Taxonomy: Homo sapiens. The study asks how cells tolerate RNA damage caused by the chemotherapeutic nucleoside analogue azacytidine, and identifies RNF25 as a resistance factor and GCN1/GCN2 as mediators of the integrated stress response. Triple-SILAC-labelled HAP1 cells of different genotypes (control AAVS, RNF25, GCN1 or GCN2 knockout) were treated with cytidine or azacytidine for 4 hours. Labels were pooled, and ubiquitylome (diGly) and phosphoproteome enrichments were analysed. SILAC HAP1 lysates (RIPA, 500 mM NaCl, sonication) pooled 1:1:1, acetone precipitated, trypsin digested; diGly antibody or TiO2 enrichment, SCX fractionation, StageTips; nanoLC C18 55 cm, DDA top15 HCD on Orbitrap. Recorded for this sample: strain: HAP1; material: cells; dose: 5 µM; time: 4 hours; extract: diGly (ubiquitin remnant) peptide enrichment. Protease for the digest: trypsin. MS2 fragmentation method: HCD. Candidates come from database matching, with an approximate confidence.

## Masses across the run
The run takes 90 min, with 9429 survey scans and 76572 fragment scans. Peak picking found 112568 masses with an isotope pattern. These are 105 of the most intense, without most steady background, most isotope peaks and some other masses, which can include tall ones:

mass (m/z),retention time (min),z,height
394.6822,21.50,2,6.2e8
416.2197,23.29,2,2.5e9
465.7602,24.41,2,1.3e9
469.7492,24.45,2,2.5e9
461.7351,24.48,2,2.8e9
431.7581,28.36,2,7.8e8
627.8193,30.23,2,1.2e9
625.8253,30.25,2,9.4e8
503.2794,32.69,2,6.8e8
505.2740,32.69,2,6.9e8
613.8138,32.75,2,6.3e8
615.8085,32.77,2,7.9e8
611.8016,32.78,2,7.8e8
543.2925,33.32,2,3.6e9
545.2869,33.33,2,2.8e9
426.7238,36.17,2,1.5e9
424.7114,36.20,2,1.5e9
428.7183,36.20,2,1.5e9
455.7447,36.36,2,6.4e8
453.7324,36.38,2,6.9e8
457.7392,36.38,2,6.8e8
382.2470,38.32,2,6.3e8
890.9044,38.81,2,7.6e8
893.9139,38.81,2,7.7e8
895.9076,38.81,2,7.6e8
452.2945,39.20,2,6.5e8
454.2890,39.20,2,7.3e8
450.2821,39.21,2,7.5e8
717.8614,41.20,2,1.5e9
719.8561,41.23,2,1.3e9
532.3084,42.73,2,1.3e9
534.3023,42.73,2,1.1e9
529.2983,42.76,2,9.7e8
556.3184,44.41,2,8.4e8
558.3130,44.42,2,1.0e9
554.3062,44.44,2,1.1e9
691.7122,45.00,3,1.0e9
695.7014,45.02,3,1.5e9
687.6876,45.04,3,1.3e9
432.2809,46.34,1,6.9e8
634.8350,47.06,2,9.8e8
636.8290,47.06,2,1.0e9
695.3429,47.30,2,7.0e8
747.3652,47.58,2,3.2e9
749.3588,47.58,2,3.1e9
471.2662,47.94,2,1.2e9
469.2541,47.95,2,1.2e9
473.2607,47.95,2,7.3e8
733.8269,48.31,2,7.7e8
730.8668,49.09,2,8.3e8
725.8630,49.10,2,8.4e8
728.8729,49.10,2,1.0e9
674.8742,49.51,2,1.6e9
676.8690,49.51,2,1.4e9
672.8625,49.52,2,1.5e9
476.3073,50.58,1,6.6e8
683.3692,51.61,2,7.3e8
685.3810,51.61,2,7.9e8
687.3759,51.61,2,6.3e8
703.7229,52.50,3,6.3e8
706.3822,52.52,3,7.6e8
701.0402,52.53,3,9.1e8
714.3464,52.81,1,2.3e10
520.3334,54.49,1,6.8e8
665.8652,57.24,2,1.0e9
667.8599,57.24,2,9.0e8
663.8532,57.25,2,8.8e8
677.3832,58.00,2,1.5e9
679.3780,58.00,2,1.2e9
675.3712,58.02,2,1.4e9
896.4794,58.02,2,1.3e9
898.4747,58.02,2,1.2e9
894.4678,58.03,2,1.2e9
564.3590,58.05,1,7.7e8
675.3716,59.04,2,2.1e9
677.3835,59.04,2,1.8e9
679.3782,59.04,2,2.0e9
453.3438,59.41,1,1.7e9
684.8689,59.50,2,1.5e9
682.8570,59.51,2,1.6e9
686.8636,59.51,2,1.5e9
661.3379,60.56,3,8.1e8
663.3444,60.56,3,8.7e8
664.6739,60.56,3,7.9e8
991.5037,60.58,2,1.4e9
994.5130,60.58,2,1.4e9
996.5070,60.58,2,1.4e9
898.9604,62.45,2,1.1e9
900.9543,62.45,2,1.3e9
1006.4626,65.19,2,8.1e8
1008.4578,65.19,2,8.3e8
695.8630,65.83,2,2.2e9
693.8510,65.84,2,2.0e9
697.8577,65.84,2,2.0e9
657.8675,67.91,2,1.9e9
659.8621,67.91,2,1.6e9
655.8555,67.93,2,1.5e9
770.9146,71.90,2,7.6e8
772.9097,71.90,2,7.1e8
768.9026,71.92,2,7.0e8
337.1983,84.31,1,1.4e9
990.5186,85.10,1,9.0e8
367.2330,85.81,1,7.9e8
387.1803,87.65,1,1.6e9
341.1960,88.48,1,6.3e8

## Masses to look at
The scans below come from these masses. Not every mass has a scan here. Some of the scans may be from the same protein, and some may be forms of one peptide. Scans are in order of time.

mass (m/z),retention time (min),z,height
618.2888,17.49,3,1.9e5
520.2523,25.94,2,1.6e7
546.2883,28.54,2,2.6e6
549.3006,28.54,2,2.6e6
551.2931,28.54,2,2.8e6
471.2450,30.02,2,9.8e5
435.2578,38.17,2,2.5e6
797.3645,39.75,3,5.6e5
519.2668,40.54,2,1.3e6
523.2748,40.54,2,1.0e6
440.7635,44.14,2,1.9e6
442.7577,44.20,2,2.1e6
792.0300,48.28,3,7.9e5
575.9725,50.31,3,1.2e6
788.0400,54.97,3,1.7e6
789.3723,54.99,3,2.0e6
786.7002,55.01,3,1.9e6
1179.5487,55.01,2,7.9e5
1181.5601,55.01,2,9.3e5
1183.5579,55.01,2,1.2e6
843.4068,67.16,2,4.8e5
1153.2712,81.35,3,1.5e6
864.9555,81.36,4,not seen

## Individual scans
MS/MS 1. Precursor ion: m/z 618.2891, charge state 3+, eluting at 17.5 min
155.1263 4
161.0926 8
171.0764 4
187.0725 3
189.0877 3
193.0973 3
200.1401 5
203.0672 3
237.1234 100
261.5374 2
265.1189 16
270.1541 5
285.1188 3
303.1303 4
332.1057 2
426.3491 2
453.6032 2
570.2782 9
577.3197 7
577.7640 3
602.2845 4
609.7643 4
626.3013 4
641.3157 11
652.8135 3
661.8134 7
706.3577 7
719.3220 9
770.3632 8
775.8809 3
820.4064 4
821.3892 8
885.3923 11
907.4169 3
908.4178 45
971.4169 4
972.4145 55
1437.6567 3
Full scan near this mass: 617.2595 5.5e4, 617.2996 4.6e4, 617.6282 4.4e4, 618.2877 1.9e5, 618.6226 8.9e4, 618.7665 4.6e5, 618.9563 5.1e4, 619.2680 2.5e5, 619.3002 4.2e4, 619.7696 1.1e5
Peak identities: y1 = 155.1263; a2 = 161.0926; b2-H2O = 171.0764; b2 = 189.0877; y3++ = 193.0973; y2 = 270.1541; b3-H2O = 285.1188; b3 = 303.1303; b6 = 602.2845; y11++ = 626.3013; y12-H2O++ = 652.8135; y12++ = 661.8134; y13++ = 719.3220; y14++ = 775.8809; y7 = 820.4064; y13 = 1437.6567
Suggested sequence: STNLDASENTGNK[+8.0142]QDDK[+8.0142]
Estimated probability: 0.99

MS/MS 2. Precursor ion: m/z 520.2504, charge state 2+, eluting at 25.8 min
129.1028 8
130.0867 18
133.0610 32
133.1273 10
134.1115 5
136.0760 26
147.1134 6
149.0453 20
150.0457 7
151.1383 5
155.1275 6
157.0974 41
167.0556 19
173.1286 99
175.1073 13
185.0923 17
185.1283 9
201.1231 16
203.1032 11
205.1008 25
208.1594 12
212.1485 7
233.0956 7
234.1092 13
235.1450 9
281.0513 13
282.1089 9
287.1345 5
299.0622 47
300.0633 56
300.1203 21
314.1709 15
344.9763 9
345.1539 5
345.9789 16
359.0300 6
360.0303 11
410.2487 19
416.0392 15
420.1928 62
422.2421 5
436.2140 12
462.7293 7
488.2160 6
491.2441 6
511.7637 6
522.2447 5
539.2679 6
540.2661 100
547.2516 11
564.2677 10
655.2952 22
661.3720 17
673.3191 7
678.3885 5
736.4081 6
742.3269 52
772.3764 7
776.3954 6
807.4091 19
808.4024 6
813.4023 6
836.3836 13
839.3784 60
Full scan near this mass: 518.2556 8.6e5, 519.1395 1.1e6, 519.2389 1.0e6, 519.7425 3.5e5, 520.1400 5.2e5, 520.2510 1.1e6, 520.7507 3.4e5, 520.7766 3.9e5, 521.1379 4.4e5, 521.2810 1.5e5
Peak identities: y1-H2O = 129.1028; y1-NH3 = 130.0867; y1 = 147.1134; a2 = 205.1008; b2 = 233.0956; y3 = 422.2421; y6 = 807.4091
Suggested sequence: TMEQQFQK
Estimated probability: 0.80

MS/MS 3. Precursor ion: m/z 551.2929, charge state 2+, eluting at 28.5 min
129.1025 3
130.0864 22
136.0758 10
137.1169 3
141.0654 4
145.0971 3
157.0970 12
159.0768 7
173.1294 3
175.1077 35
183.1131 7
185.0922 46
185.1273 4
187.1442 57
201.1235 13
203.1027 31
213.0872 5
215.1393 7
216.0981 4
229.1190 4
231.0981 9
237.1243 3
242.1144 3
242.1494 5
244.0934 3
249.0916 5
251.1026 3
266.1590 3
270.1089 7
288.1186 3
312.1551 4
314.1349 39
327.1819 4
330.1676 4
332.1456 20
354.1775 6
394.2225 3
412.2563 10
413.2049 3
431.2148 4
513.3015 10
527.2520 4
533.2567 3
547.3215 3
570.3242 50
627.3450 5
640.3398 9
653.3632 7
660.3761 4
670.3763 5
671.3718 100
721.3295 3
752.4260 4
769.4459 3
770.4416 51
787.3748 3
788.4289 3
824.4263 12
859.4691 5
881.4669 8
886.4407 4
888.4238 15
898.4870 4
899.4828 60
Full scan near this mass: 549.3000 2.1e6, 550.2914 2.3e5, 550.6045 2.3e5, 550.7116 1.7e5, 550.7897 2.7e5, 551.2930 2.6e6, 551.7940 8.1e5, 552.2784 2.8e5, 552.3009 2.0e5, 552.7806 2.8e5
Peak identities: internal TG-H2O = 141.0654; internal TG = 159.0768; internal VT-CO = 173.1294; a2 = 175.1077; internal VT-H2O = 183.1131; b2-H2O = 185.0922; y1 = 185.1273; internal VT = 201.1235; b2 = 203.1027; internal TE-H2O = 213.0872; internal GTG = 216.0981; internal EV = 229.1190; internal TE = 231.0981; y2 = 242.1494; internal TEV-H2O = 312.1551; b3-H2O = 314.1349; y7-H2O++ = 327.1819; internal TEV = 330.1676; b3 = 332.1456; y4 = 412.2563; b4-H2O = 413.2049; b4 = 431.2148; y5 = 513.3015; y6 = 570.3242; y7-H2O = 653.3632; y7 = 671.3718; y8-H2O = 752.4260; y8 = 770.4416; y9-H2O = 881.4669; y9 = 899.4828
Suggested sequence: TTEVTGTGLGR[+10.0083]
Estimated probability: 0.99

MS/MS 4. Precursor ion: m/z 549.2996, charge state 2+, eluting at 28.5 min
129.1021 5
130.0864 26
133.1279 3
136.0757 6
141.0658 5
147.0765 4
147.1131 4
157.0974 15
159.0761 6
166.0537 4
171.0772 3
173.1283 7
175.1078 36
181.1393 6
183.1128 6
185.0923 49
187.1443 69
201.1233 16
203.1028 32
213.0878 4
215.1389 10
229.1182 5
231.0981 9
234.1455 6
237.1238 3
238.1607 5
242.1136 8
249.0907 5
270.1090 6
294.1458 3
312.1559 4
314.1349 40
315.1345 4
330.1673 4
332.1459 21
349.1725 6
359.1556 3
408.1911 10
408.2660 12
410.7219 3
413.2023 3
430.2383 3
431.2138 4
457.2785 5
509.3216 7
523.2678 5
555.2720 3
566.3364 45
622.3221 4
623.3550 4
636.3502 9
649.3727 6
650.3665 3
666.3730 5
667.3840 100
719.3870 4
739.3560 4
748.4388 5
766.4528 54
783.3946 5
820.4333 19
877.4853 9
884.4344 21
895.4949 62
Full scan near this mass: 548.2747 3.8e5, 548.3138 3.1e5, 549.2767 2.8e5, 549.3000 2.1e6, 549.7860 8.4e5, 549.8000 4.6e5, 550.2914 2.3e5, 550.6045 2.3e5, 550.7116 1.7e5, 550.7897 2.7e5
Against scan 3, this peptide measures about 3.99 Da lighter. Shared peaks include scan 3's b2, b3 and b4. Shifted by that mass: scan 3's y1 to 181.1393, y2 to 238.1607, y4 to 408.2660, y6 to 566.3364, y7 to 667.3840.
Peak identities: internal TG-H2O = 141.0658; internal TG = 159.0761; internal VT-CO = 173.1283; a2 = 175.1078; y1 = 181.1393; internal VT-H2O = 183.1128; b2-H2O = 185.0923; internal VT = 201.1233; b2 = 203.1028; internal TE-H2O = 213.0878; internal EV = 229.1182; internal TE = 231.0981; y2 = 238.1607; internal TEV-H2O = 312.1559; b3-H2O = 314.1349; internal TEV = 330.1673; b3 = 332.1459; y4 = 408.2660; b4-H2O = 413.2023; b4 = 431.2138; y6 = 566.3364; y7-H2O = 649.3727; y7 = 667.3840; y8-H2O = 748.4388; y8 = 766.4528; y9-H2O = 877.4853; y9 = 895.4949
Suggested sequence: TTEVTGTGLGR[+6.0201]
Estimated probability: 0.99

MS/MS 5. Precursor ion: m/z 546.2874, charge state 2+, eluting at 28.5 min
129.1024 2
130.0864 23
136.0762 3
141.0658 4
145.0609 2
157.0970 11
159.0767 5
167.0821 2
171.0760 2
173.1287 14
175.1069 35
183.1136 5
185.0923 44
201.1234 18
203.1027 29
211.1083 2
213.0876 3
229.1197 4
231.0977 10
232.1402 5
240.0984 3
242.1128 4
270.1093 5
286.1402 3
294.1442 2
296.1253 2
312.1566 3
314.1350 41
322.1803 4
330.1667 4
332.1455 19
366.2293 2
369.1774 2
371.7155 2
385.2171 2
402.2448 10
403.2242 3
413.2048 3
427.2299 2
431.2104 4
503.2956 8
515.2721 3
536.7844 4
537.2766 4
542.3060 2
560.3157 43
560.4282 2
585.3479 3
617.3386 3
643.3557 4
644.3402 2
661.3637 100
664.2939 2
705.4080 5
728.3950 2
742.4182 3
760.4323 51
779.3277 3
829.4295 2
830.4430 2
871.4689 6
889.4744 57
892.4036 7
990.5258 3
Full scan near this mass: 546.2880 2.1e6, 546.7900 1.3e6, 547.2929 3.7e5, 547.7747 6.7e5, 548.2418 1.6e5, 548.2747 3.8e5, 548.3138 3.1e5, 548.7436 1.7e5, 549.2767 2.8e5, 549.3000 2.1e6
Relative to scan 4, this peptide measures about 6.02 Da lighter. Shared peaks include that scan's b2, b3 and b4. Shifted by that mass: that scan's y2 to 232.1402, y4 to 402.2448, y6 to 560.3157, y7 to 661.3637, y8 to 760.4323.
Peak identities: internal TG-H2O = 141.0658; internal TG = 159.0767; internal VT-CO = 173.1287; a2 = 175.1069; internal VT-H2O = 183.1136; b2-H2O = 185.0923; internal VT = 201.1234; b2 = 203.1027; internal EV-H2O = 211.1083; internal TE-H2O = 213.0876; internal EV = 229.1197; internal TE = 231.0977; y2 = 232.1402; internal TEV-H2O = 312.1566; b3-H2O = 314.1350; y7-H2O++ = 322.1803; internal TEV = 330.1667; b3 = 332.1455; y8-H2O++ = 371.7155; y4-NH3 = 385.2171; y4 = 402.2448; b4-H2O = 413.2048; b4 = 431.2104; y5 = 503.2956; y6-H2O = 542.3060; y6 = 560.3157; y7-H2O = 643.3557; y7-NH3 = 644.3402; y7 = 661.3637; y8-H2O = 742.4182; y8 = 760.4323; y9-H2O = 871.4689; y9 = 889.4744; y10 = 990.5258
Suggested sequence: TTEVTGTGLGR
Estimated probability: 0.99

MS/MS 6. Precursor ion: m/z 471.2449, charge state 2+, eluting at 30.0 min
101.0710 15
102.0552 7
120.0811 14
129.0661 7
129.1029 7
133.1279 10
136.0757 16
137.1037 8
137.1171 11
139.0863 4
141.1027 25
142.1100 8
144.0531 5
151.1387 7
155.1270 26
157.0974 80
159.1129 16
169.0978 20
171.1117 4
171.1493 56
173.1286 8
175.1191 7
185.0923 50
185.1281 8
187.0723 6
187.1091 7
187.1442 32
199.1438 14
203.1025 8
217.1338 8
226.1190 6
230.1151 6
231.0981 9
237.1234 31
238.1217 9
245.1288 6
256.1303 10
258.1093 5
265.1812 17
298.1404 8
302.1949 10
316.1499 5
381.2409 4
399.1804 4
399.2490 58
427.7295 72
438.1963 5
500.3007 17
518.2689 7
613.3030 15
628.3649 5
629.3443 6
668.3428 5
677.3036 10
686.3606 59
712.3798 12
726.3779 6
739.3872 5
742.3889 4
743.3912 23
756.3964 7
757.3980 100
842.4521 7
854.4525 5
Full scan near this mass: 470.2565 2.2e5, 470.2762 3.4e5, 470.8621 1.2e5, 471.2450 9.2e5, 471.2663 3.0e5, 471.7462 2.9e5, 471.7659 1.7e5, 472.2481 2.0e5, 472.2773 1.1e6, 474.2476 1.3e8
Peak identities: internal AG-CO = 101.0710; immonium E = 102.0552; immonium F = 120.0811; internal AG = 129.0661; y1-H2O = 137.1171; internal PA-CO = 141.1027; y1 = 155.1270; a2 = 157.0974; internal PA = 169.0978; b2 = 185.0923; internal GE = 187.0723; internal ET-CO = 203.1025; internal PF-CO = 217.1338; internal PAG = 226.1190; internal ET = 231.0981; b3-H2O = 238.1217; internal PF = 245.1288; b3 = 256.1303; internal AGE = 258.1093; y2 = 302.1949; y3-H2O = 381.2409; y3 = 399.2490; y8++ = 427.7295; y4 = 500.3007; y5 = 629.3443; y6 = 686.3606; y7-H2O = 739.3872; y7 = 757.3980; y8 = 854.4525
Suggested sequence: SPAGETPFK[+8.0142]
Estimated probability: 0.99

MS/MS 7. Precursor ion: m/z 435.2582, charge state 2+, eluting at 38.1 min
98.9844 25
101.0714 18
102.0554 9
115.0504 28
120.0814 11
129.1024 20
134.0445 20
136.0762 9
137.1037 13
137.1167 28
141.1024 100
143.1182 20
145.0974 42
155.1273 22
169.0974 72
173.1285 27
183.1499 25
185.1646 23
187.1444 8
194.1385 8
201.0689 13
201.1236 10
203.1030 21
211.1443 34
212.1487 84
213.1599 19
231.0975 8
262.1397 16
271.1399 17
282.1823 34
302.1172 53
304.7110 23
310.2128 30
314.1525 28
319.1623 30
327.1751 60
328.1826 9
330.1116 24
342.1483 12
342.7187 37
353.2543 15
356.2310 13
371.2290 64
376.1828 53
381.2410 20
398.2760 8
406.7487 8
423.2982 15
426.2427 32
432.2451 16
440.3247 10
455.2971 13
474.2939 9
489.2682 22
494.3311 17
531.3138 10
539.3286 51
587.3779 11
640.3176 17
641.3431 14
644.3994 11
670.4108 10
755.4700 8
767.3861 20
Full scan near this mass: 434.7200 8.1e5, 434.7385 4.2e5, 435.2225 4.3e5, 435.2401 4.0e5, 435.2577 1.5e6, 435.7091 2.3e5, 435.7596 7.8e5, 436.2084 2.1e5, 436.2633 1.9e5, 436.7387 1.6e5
Peak identities: y1 = 134.0445; a2 = 141.1024; b2 = 169.0974; b3 = 282.1823; internal PLV = 310.2128; y2 = 376.1828; internal PLVL = 423.2982; internal VLK[+114.0429] = 455.2971; y3 = 489.2682; b5 = 494.3311
Suggested sequence: APLVLK[+114.0429]D
Estimated probability: 0.98

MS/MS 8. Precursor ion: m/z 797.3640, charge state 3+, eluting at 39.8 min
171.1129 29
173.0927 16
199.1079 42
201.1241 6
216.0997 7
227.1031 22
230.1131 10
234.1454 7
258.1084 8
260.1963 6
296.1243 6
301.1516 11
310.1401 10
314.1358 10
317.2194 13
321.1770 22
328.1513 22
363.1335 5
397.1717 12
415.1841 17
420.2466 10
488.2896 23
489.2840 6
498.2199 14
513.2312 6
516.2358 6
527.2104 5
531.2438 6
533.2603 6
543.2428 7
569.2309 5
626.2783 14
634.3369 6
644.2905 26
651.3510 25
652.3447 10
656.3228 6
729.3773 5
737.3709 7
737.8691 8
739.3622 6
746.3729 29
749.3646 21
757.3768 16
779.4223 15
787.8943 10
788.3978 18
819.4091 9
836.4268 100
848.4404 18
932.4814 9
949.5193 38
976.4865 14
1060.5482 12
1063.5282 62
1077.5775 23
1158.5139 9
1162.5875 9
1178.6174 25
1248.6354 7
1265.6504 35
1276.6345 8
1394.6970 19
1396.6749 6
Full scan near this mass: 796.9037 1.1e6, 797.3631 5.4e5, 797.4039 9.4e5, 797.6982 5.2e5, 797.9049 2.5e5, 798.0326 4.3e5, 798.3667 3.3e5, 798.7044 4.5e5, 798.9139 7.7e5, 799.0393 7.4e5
Peak identities: b2 = 173.0927; y2 = 234.1454; b3 = 301.1516; y3 = 321.1770; internal TM[+15.9949]N = 363.1335; y4 = 420.2466; b5-H2O = 513.2312; b5 = 531.2438; y6 = 634.3369; y7 = 749.3646; y8 = 848.4404; y9 = 976.4865; y10 = 1063.5282; y11 = 1162.5875; y12 = 1276.6345
Suggested sequence: TAQETSTM[+15.9949]TM[+15.9949]NVSQVDDVVSSK
Estimated probability: 0.99

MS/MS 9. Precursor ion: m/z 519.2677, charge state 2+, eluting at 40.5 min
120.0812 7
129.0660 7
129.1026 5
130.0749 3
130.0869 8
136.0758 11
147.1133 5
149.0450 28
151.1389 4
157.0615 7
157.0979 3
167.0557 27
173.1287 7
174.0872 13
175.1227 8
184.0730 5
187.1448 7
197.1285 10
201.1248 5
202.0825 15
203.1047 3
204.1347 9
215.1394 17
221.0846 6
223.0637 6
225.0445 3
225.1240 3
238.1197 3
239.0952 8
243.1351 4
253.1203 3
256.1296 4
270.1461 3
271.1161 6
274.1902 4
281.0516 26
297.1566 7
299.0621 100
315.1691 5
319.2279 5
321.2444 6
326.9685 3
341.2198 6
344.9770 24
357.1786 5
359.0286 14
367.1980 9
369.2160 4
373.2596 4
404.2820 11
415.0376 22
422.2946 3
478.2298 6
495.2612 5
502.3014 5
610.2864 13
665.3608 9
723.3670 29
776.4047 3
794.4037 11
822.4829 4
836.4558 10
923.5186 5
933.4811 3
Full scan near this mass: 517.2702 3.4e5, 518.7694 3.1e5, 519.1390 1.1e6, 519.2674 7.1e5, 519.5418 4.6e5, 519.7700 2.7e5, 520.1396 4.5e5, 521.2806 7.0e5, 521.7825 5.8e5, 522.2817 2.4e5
Peak identities: y1-H2O = 129.1026; y1-NH3 = 130.0869; immonium Y = 136.0758; y1 = 147.1133; a2 = 174.0872; b2-H2O = 184.0730; b2 = 202.0825; y2 = 204.1347; b3-H2O = 297.1566; b3 = 315.1691; internal LDQ = 357.1786; y3 = 367.1980; y4-NH3 = 478.2298; y4 = 495.2612; y5 = 610.2864; y6 = 723.3670; y7 = 836.4558
Suggested sequence: NSILDQYGK
Estimated probability: 0.99

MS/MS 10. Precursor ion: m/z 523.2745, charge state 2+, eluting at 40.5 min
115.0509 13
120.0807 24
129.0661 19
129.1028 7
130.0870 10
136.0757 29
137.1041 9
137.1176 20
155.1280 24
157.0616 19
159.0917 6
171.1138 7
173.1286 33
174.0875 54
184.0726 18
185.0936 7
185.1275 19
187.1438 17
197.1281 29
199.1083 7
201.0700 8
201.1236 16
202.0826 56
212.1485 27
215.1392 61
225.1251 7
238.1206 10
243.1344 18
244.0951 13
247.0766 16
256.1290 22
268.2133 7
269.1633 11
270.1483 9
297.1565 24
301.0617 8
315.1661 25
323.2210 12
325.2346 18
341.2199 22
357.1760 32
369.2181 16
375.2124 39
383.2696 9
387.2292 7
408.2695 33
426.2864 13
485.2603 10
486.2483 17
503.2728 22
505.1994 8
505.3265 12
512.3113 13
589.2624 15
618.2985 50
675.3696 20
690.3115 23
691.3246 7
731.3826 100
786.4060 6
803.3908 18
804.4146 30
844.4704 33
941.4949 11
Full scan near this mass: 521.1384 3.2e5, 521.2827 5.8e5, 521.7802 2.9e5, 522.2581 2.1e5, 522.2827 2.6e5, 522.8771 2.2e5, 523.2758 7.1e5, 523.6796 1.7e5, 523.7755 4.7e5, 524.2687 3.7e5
Relative to scan 9, the neutral mass is about 8.01 Da heavier. Recurring here: that scan's b2 and b3. Shifted by that mass: scan 9's y1 to 155.1280, y2 to 212.1485, y3 to 375.2124, y4 to 503.2728, y5 to 618.2985.
Peak identities: immonium Y = 136.0757; y1-H2O = 137.1176; y1 = 155.1280; a2 = 174.0875; b2-H2O = 184.0726; b2 = 202.0826; y2 = 212.1485; b3-H2O = 297.1565; b3 = 315.1661; internal LDQ = 357.1760; y3 = 375.2124; y4-H2O = 485.2603; y4-NH3 = 486.2483; y4 = 503.2728; y5 = 618.2985; y6 = 731.3826; y7 = 844.4704
Suggested sequence: NSILDQYGK[+8.0142]
Estimated probability: 0.99

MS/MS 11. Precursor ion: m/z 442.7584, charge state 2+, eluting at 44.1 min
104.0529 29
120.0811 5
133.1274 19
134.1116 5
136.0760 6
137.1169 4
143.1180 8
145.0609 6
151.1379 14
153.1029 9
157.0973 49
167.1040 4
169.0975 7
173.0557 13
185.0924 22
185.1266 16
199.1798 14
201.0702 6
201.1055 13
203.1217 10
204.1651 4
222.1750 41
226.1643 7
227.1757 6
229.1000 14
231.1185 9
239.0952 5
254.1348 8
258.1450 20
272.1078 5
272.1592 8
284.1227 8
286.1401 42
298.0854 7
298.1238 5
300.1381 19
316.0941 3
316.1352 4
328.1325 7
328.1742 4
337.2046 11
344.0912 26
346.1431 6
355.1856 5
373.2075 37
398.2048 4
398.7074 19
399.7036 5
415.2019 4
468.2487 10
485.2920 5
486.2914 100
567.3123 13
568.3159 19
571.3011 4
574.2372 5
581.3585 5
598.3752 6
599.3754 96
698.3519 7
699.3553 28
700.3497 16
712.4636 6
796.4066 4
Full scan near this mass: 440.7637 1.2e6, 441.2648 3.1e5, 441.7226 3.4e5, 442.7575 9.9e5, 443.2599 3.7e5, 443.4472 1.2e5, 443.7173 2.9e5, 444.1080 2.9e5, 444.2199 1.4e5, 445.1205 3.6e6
Peak identities: a2 = 145.0609; b2 = 173.0557; y1 = 185.1266; a3 = 258.1450; y2 = 272.1592; b3 = 286.1401; y3 = 373.2075; y4 = 486.2914; y5 = 599.3754; y6 = 712.4636
Suggested sequence: DGLILTSR[+10.0083]
Estimated probability: 0.99

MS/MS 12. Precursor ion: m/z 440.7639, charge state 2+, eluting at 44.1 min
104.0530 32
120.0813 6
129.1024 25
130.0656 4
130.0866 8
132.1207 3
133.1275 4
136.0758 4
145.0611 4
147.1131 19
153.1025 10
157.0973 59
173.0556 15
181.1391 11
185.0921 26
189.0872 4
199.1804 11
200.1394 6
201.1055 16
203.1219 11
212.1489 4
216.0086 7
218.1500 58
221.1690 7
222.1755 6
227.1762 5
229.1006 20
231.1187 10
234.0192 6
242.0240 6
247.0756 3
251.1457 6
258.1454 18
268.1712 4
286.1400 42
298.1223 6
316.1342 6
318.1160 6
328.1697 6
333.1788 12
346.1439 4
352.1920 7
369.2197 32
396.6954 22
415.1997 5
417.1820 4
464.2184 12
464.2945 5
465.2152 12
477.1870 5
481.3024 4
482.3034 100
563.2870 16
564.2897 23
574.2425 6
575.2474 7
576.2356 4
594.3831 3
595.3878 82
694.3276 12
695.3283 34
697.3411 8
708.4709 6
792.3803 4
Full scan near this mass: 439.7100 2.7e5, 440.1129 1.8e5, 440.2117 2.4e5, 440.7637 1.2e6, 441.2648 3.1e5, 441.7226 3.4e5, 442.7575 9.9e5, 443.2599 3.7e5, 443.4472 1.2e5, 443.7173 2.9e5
Relative to scan 11, this peptide measures about 3.99 Da lighter. The peaks in common include scan 11's b2 and b3. Moved by the same mass: scan 11's y1 to 181.1391, y2 to 268.1712, y3 to 369.2197, y4 to 482.3034, y5 to 595.3878.
Peak identities: a2 = 145.0611; b2 = 173.0556; y1 = 181.1391; y2-NH3 = 251.1457; a3 = 258.1454; y2 = 268.1712; b3 = 286.1400; y3-NH3 = 352.1920; y3 = 369.2197; y4-H2O = 464.2945; y4 = 482.3034; y5 = 595.3878; y6 = 708.4709
Suggested sequence: DGLILTSR[+6.0201]
Estimated probability: 0.99

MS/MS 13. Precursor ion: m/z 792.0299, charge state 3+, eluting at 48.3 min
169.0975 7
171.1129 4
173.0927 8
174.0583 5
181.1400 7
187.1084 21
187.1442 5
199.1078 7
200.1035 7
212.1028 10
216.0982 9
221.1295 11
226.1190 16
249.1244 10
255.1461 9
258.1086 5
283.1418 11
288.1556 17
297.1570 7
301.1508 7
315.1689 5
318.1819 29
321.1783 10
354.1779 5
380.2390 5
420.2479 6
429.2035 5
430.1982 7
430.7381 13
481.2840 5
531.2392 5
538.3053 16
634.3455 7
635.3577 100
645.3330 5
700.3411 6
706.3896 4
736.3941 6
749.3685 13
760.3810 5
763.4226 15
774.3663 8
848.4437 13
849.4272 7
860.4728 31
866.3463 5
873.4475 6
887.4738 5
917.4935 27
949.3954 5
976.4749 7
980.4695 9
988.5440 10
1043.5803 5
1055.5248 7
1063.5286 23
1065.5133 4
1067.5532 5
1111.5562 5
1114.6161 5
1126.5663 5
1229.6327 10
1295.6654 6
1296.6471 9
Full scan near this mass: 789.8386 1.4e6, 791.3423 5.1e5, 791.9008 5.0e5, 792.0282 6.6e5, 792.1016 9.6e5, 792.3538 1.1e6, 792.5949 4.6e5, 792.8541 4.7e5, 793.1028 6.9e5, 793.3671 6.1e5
Relative to scan 8, this peptide measures about 16.00 Da lighter. Shared peaks include that scan's b3, b5, y3, y4, y6, y7, y8 and y10.
Peak identities: b2 = 173.0927; b3-H2O = 283.1418; b3 = 301.1508; y3 = 321.1783; y4 = 420.2479; b4 = 430.1982; b5 = 531.2392; y6 = 634.3455; y7 = 749.3685; y8 = 848.4437; b8 = 866.3463; b9-H2O = 949.3954; y10 = 1063.5286
Suggested sequence: TAQETSTM[+15.9949]TMNVSQVDDVVSSK
Estimated probability: 0.90
Also possible: TAQETSTMTM[+15.9949]NVSQVDDVVSSK (confidence 0.05)

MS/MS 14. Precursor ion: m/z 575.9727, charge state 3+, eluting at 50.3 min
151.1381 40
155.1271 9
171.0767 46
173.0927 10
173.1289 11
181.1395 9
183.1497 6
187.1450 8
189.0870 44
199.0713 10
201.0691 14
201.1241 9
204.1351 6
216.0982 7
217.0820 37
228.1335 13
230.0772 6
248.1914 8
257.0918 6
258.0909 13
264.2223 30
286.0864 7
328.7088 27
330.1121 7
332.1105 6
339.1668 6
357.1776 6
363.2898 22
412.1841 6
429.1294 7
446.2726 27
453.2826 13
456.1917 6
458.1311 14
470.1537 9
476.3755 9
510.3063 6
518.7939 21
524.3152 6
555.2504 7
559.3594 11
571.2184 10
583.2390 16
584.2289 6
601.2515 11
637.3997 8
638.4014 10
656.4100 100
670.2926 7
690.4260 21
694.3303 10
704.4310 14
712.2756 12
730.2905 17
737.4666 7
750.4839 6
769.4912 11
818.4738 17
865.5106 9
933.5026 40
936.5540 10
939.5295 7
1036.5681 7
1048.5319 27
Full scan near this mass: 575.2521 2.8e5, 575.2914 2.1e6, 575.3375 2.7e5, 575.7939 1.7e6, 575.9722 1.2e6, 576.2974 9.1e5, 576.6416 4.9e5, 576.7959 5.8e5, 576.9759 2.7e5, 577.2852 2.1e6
Peak identities: y2 = 204.1351; a2 = 217.0820; y5++ = 328.7088; internal ENL-H2O = 339.1668; internal ENL = 357.1776; y3 = 446.2726; internal PLK[+114.0429] = 453.2826; b4-H2O = 470.1537; internal PLK[+114.0429]G = 510.3063; y4 = 559.3594; b5-H2O = 583.2390; b5 = 601.2515; y5 = 656.4100; b6-H2O = 712.2756; b6 = 730.2905; y6 = 769.4912
Suggested sequence: EDENLEVQIPLK[+114.0429]GK
Estimated probability: 0.85
Also possible: EDENLEVQIPLKGK[+114.0429] (confidence 0.10)

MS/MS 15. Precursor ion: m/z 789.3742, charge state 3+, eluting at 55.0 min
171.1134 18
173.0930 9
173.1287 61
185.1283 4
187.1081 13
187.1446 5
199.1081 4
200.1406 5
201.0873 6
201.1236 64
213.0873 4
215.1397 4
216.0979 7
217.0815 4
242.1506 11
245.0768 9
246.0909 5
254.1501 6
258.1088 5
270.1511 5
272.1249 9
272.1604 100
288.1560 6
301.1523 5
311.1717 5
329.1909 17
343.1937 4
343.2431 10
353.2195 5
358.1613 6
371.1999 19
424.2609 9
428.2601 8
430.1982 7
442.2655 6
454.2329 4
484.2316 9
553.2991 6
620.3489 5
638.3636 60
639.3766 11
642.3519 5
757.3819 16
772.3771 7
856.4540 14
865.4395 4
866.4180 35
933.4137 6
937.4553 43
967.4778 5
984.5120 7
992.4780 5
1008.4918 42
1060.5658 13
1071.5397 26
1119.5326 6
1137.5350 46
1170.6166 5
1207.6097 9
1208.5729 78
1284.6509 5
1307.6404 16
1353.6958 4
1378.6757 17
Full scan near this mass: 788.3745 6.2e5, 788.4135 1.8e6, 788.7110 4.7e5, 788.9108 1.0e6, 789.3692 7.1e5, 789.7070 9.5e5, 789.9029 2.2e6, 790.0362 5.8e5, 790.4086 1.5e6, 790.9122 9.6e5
Relative to scan 13, the neutral mass is about 7.97 Da lighter. Recurring here: scan 13's b2, b3 and b4.
Peak identities: b2 = 173.0930; b3 = 301.1523; y3 = 329.1909; y4 = 428.2601; b4 = 430.1982; y6 = 642.3519; y7 = 757.3819; y8 = 856.4540; y16-NH3++ = 866.4180; b9-H2O = 933.4137; y9-NH3 = 967.4778; y9 = 984.5120; y10 = 1071.5397; y11 = 1170.6166; y12 = 1284.6509
Suggested sequence: TAQETSTMTMNVSQVDDVVSSK[+8.0142]
Estimated probability: 0.99

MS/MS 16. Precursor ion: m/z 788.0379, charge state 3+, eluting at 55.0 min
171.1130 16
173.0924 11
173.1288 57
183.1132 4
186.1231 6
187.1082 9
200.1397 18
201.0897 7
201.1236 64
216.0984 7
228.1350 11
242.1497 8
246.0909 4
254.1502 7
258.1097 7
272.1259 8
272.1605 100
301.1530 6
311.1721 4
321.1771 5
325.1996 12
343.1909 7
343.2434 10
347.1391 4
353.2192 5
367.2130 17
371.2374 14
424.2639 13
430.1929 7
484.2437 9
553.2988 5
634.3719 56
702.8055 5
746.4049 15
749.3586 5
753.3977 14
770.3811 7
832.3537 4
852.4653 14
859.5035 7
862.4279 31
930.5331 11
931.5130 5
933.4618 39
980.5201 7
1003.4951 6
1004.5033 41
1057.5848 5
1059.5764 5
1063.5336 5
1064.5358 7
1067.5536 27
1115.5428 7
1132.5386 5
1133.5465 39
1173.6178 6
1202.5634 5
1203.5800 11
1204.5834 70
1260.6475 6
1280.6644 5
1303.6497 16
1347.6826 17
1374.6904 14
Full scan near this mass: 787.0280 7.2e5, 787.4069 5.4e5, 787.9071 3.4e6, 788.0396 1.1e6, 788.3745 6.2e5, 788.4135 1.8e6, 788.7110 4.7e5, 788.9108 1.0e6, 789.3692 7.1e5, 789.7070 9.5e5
Compared with scan 15, this peptide measures about 4.01 Da lighter. Shared peaks include that scan's b2, b3 and b4. Moved by the same mass: that scan's y9 to 980.5201, y10 to 1067.5536, y12 to 1280.6644.
Peak identities: b2 = 173.0924; b3 = 301.1530; y6-NH3++ = 311.1721; y3 = 325.1996; y4 = 424.2639; b4 = 430.1929; y7 = 753.3977; b8-H2O = 832.3537; y8 = 852.4653; y9 = 980.5201; y10 = 1067.5536; y12 = 1280.6644
Suggested sequence: TAQETSTMTMNVSQVDDVVSSK[+4.0251]
Estimated probability: 0.90

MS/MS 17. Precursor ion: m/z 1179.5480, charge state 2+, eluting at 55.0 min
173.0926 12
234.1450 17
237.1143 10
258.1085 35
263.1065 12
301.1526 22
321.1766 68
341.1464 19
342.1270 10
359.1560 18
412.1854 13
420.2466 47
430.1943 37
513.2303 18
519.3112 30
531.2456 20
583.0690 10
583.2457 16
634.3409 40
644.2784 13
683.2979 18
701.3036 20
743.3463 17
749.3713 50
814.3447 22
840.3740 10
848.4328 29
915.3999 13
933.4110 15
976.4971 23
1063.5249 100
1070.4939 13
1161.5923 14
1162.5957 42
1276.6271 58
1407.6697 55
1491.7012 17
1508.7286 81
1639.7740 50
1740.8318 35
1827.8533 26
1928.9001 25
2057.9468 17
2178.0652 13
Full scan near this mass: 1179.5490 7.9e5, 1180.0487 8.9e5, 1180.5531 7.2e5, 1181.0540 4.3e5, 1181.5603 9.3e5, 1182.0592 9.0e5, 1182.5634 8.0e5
Relative to scan 16, the neutral mass is about 4.01 Da lighter. Shared peaks include that scan's b2, b3 and b4. Moved by the same mass: scan 16's y4 to 420.2466, y7 to 749.3713, y9 to 976.4971, y10 to 1063.5249, y12 to 1276.6271.
Peak identities: b2 = 173.0926; y2 = 234.1450; internal QE = 258.1085; b3 = 301.1526; y3 = 321.1766; internal QET-H2O = 341.1464; internal QET = 359.1560; b4-H2O = 412.1854; y4 = 420.2466; b4 = 430.1943; b5-H2O = 513.2303; y5 = 519.3112; b5 = 531.2456; y6 = 634.3409; b7-H2O = 701.3036; y7 = 749.3713; y8 = 848.4328; b9-H2O = 933.4110; y9 = 976.4971; y10 = 1063.5249; y11 = 1162.5957; y12 = 1276.6271; y13 = 1407.6697; y14-NH3 = 1491.7012; y14 = 1508.7286; y15 = 1639.7740; y16 = 1740.8318; y17 = 1827.8533; y18 = 1928.9001; y19 = 2057.9468
Suggested sequence: TAQETSTMTMNVSQVDDVVSSK
Estimated probability: 0.99

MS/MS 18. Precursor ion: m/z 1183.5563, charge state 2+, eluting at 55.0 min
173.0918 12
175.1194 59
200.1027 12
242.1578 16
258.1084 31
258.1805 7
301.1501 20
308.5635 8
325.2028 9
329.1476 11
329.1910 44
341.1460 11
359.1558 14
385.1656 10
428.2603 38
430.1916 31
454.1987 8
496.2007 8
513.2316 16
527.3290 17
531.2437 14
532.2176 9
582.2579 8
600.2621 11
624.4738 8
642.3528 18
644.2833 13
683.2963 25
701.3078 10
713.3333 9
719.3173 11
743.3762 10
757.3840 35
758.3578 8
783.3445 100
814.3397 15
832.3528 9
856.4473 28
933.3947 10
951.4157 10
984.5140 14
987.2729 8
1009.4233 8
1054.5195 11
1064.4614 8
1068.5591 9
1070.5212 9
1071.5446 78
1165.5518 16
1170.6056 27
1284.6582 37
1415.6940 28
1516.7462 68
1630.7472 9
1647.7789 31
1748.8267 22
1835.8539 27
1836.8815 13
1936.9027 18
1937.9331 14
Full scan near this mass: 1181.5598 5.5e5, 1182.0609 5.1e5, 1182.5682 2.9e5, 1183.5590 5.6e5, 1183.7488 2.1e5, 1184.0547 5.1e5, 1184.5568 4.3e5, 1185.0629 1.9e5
Same neutral mass as scan 15, in a different charge state and at about the same time. The peaks in common include scan 15's y4, y6, y7, y8, y9, y10, y11 and y12.
Peak identities: b2 = 173.0918; internal AQ = 200.1027; y2 = 242.1578; internal QE = 258.1084; b3 = 301.1501; internal AQE = 329.1476; y3 = 329.1910; internal QET-H2O = 341.1460; internal QET = 359.1558; y4 = 428.2603; b4 = 430.1916; b5-H2O = 513.2316; y5 = 527.3290; b5 = 531.2437; b6-H2O = 600.2621; y6 = 642.3528; b7-H2O = 701.3078; b7 = 719.3173; y7 = 757.3840; b8-H2O = 832.3528; y8 = 856.4473; b9-H2O = 933.3947; b9 = 951.4157; y9 = 984.5140; y10-NH3 = 1054.5195; y10 = 1071.5446; y11 = 1170.6056; y12 = 1284.6582; y13 = 1415.6940; y14 = 1516.7462; y15-NH3 = 1630.7472; y15 = 1647.7789; y16 = 1748.8267; y17 = 1835.8539; y18 = 1936.9027
Suggested sequence: TAQETSTMTMNVSQVDDVVSSK[+8.0142]
Estimated probability: 0.99

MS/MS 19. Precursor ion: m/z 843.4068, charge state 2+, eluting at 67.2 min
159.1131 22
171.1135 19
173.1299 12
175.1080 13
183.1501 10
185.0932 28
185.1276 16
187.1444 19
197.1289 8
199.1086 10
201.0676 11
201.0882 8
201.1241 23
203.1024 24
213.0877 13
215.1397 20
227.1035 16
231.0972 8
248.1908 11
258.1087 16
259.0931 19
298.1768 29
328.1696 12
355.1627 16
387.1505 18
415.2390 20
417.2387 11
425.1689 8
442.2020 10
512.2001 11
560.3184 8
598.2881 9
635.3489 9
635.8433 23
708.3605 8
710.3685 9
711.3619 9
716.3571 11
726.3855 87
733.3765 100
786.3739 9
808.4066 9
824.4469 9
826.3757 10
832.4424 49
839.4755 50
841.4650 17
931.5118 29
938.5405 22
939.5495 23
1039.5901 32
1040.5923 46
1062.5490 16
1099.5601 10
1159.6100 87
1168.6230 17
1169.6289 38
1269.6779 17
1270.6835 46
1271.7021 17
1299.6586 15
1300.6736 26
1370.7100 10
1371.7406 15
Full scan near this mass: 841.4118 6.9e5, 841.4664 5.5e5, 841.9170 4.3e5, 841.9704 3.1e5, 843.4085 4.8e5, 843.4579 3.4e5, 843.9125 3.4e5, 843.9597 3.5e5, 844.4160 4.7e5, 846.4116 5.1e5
Peak identities: y1 = 185.1276; b3 = 258.1087; b4 = 387.1505; y3 = 415.2390; y6-H2O = 708.3605; y6 = 726.3855; y7 = 839.4755; y8 = 938.5405; y8 M+1 = 939.5495; y9 = 1039.5901; y10 = 1168.6230; y11 = 1299.6586
Suggested sequence: GAEEMETVIPVDVMR[+10.0083]
Estimated probability: 0.99

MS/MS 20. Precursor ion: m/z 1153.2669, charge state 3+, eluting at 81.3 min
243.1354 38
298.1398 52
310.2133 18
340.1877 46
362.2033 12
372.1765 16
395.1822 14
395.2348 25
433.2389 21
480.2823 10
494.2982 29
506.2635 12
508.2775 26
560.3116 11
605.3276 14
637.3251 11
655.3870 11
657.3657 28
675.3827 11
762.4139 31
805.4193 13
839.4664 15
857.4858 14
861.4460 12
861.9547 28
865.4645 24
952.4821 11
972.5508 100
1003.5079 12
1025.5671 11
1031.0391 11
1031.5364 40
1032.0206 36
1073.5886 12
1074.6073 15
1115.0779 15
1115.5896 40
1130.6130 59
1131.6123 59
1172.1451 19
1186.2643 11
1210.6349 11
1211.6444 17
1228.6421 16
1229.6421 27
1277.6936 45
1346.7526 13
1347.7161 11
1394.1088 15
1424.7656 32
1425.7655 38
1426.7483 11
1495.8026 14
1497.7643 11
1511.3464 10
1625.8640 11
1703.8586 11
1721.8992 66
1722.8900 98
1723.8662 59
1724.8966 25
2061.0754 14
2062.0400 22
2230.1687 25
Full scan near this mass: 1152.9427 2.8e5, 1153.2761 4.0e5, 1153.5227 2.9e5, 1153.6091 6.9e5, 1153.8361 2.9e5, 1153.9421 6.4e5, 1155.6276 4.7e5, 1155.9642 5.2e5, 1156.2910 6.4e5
Peak identities: b2 = 243.1354; internal APE = 298.1398; internal PIV = 310.2133; internal PEL = 340.1877; y3 = 362.2033; b3 = 372.1765; y4 = 433.2389; internal PSPIV = 494.2982; internal PAPEL = 508.2775; internal PIVYS = 560.3116; internal PAPELP = 605.3276; internal PELPEA = 637.3251; y5-H2O = 657.3657; y5 = 675.3827; y6 = 762.4139; y7-H2O = 857.4858; y15++ = 861.4460; y15++ M+1 = 861.9547; b8 = 865.4645; y8 = 972.5508; y18++ = 1031.0391; y18++ M+1 = 1031.5364; y9 = 1073.5886; y20++ = 1115.0779; y10 = 1130.6130; y10 M+1 = 1131.6123; b11-H2O = 1210.6349; b11-H2O M+1 = 1211.6444; b11 = 1228.6421; b11 M+1 = 1229.6421; y11 = 1277.6936; y12 = 1424.7656; y12 M+1 = 1425.7655; y13 = 1495.8026; y15-H2O = 1703.8586; y15 = 1721.8992; y15 M+1 = 1722.8900; y18 = 2061.0754
Suggested sequence: IEEPSPIVYSLPAPELPEAFFGTPISK[+114.0429]ASQK with an M+1 precursor
Estimated probability: 0.99

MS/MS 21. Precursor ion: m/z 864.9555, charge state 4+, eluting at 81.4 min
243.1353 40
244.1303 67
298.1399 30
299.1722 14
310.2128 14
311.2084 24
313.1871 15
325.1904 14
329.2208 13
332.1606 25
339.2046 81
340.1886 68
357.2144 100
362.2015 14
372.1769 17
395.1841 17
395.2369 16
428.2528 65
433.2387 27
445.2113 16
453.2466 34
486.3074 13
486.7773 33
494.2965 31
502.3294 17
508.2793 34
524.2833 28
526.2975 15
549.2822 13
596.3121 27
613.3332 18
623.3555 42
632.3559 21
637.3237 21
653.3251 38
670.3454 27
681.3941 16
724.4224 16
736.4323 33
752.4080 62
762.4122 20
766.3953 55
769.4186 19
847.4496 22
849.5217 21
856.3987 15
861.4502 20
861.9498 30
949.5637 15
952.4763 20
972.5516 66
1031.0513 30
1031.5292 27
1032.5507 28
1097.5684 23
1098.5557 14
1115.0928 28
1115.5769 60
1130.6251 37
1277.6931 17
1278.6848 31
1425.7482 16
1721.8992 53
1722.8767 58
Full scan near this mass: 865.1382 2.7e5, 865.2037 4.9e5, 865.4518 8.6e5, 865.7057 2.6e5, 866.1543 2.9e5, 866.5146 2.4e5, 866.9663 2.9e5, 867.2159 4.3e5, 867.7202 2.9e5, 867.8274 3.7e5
Peak identities: b2 = 243.1353; internal APE = 298.1399; internal PIV = 310.2128; internal PEL = 340.1886; y3 = 362.2015; b3 = 372.1769; y4 = 433.2387; internal PEAF = 445.2113; y8++ = 486.7773; internal PSPIV = 494.2965; internal PAPEL = 508.2793; internal PELPEA = 637.3237; b6 = 653.3251; y6 = 762.4122; b7 = 766.3953; b8-H2O = 847.4496; y15++ = 861.4502; y15++ M+1 = 861.9498; y8 = 972.5516; y18++ = 1031.0513; b10-H2O = 1097.5684; y20++ = 1115.0928; b10 = 1115.5769; y10 = 1130.6251; y11 = 1277.6931; y15 = 1721.8992
Suggested sequence: IEEPSPIVYSLPAPELPEAFFGTPISK[+114.0429]ASQK
Estimated probability: 0.90

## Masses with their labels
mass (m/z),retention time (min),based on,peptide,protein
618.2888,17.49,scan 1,STNLDASENTGNK[+8.0142]QDDK[+8.0142],AHCTF1
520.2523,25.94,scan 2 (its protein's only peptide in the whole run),TMEQQFQK (uncertain),"CEP162, if the peptide is right (rests on one peptide)"
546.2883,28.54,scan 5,TTEVTGTGLGR,AHCTF1
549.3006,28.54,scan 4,TTEVTGTGLGR[+6.0201],AHCTF1
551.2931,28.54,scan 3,TTEVTGTGLGR[+10.0083],AHCTF1
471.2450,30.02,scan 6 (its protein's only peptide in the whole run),SPAGETPFK[+8.0142],POGLUT3 (rests on one peptide)
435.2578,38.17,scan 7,APLVLK[+114.0429]D,PARK7
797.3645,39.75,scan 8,TAQETSTM[+15.9949]TM[+15.9949]NVSQVDDVVSSK,AHCTF1
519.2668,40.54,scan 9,NSILDQYGK,AHCTF1
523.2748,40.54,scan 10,NSILDQYGK[+8.0142],AHCTF1
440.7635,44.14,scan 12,DGLILTSR[+6.0201],PARK7
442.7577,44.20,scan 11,DGLILTSR[+10.0083],PARK7
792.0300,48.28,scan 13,TAQETSTM[+15.9949]TMNVSQVDDVVSSK (site uncertain),AHCTF1
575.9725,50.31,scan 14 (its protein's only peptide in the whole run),EDENLEVQIPLK[+114.0429]GK (site uncertain),PCDH20 (rests on one peptide)
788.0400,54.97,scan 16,TAQETSTMTMNVSQVDDVVSSK[+4.0251],AHCTF1
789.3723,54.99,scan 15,TAQETSTMTMNVSQVDDVVSSK[+8.0142],AHCTF1
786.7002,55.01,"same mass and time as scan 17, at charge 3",TAQETSTMTMNVSQVDDVVSSK,AHCTF1
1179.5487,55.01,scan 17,TAQETSTMTMNVSQVDDVVSSK,AHCTF1
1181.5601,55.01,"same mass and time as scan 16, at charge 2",TAQETSTMTMNVSQVDDVVSSK[+4.0251],AHCTF1
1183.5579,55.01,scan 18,TAQETSTMTMNVSQVDDVVSSK[+8.0142],AHCTF1
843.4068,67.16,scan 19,GAEEMETVIPVDVMR[+10.0083],PARK7
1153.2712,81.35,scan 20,IEEPSPIVYSLPAPELPEAFFGTPISK[+114.0429]ASQK with an M+1 precursor,AHCTF1
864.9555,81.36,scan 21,IEEPSPIVYSLPAPELPEAFFGTPISK[+114.0429]ASQK,AHCTF1

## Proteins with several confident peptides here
- Scans 1, 3, 4, 5, 8, 9, 10, 13, 15, 16, 17, 18, 20 and 21: 5 peptides of Protein ELYS (AHCTF1, Q8WYP5). These scans cover residues 994-1002, 1083-1113, 1717-1738, 1908-1924 and 2238-2248 of its 2266 residues.
- Scans 7, 11, 12 and 19: 3 peptides of Parkinson disease protein 7 (PARK7, Q99497). These scans cover residues 13-27, 149-156 and 183-189 of its 189 residues.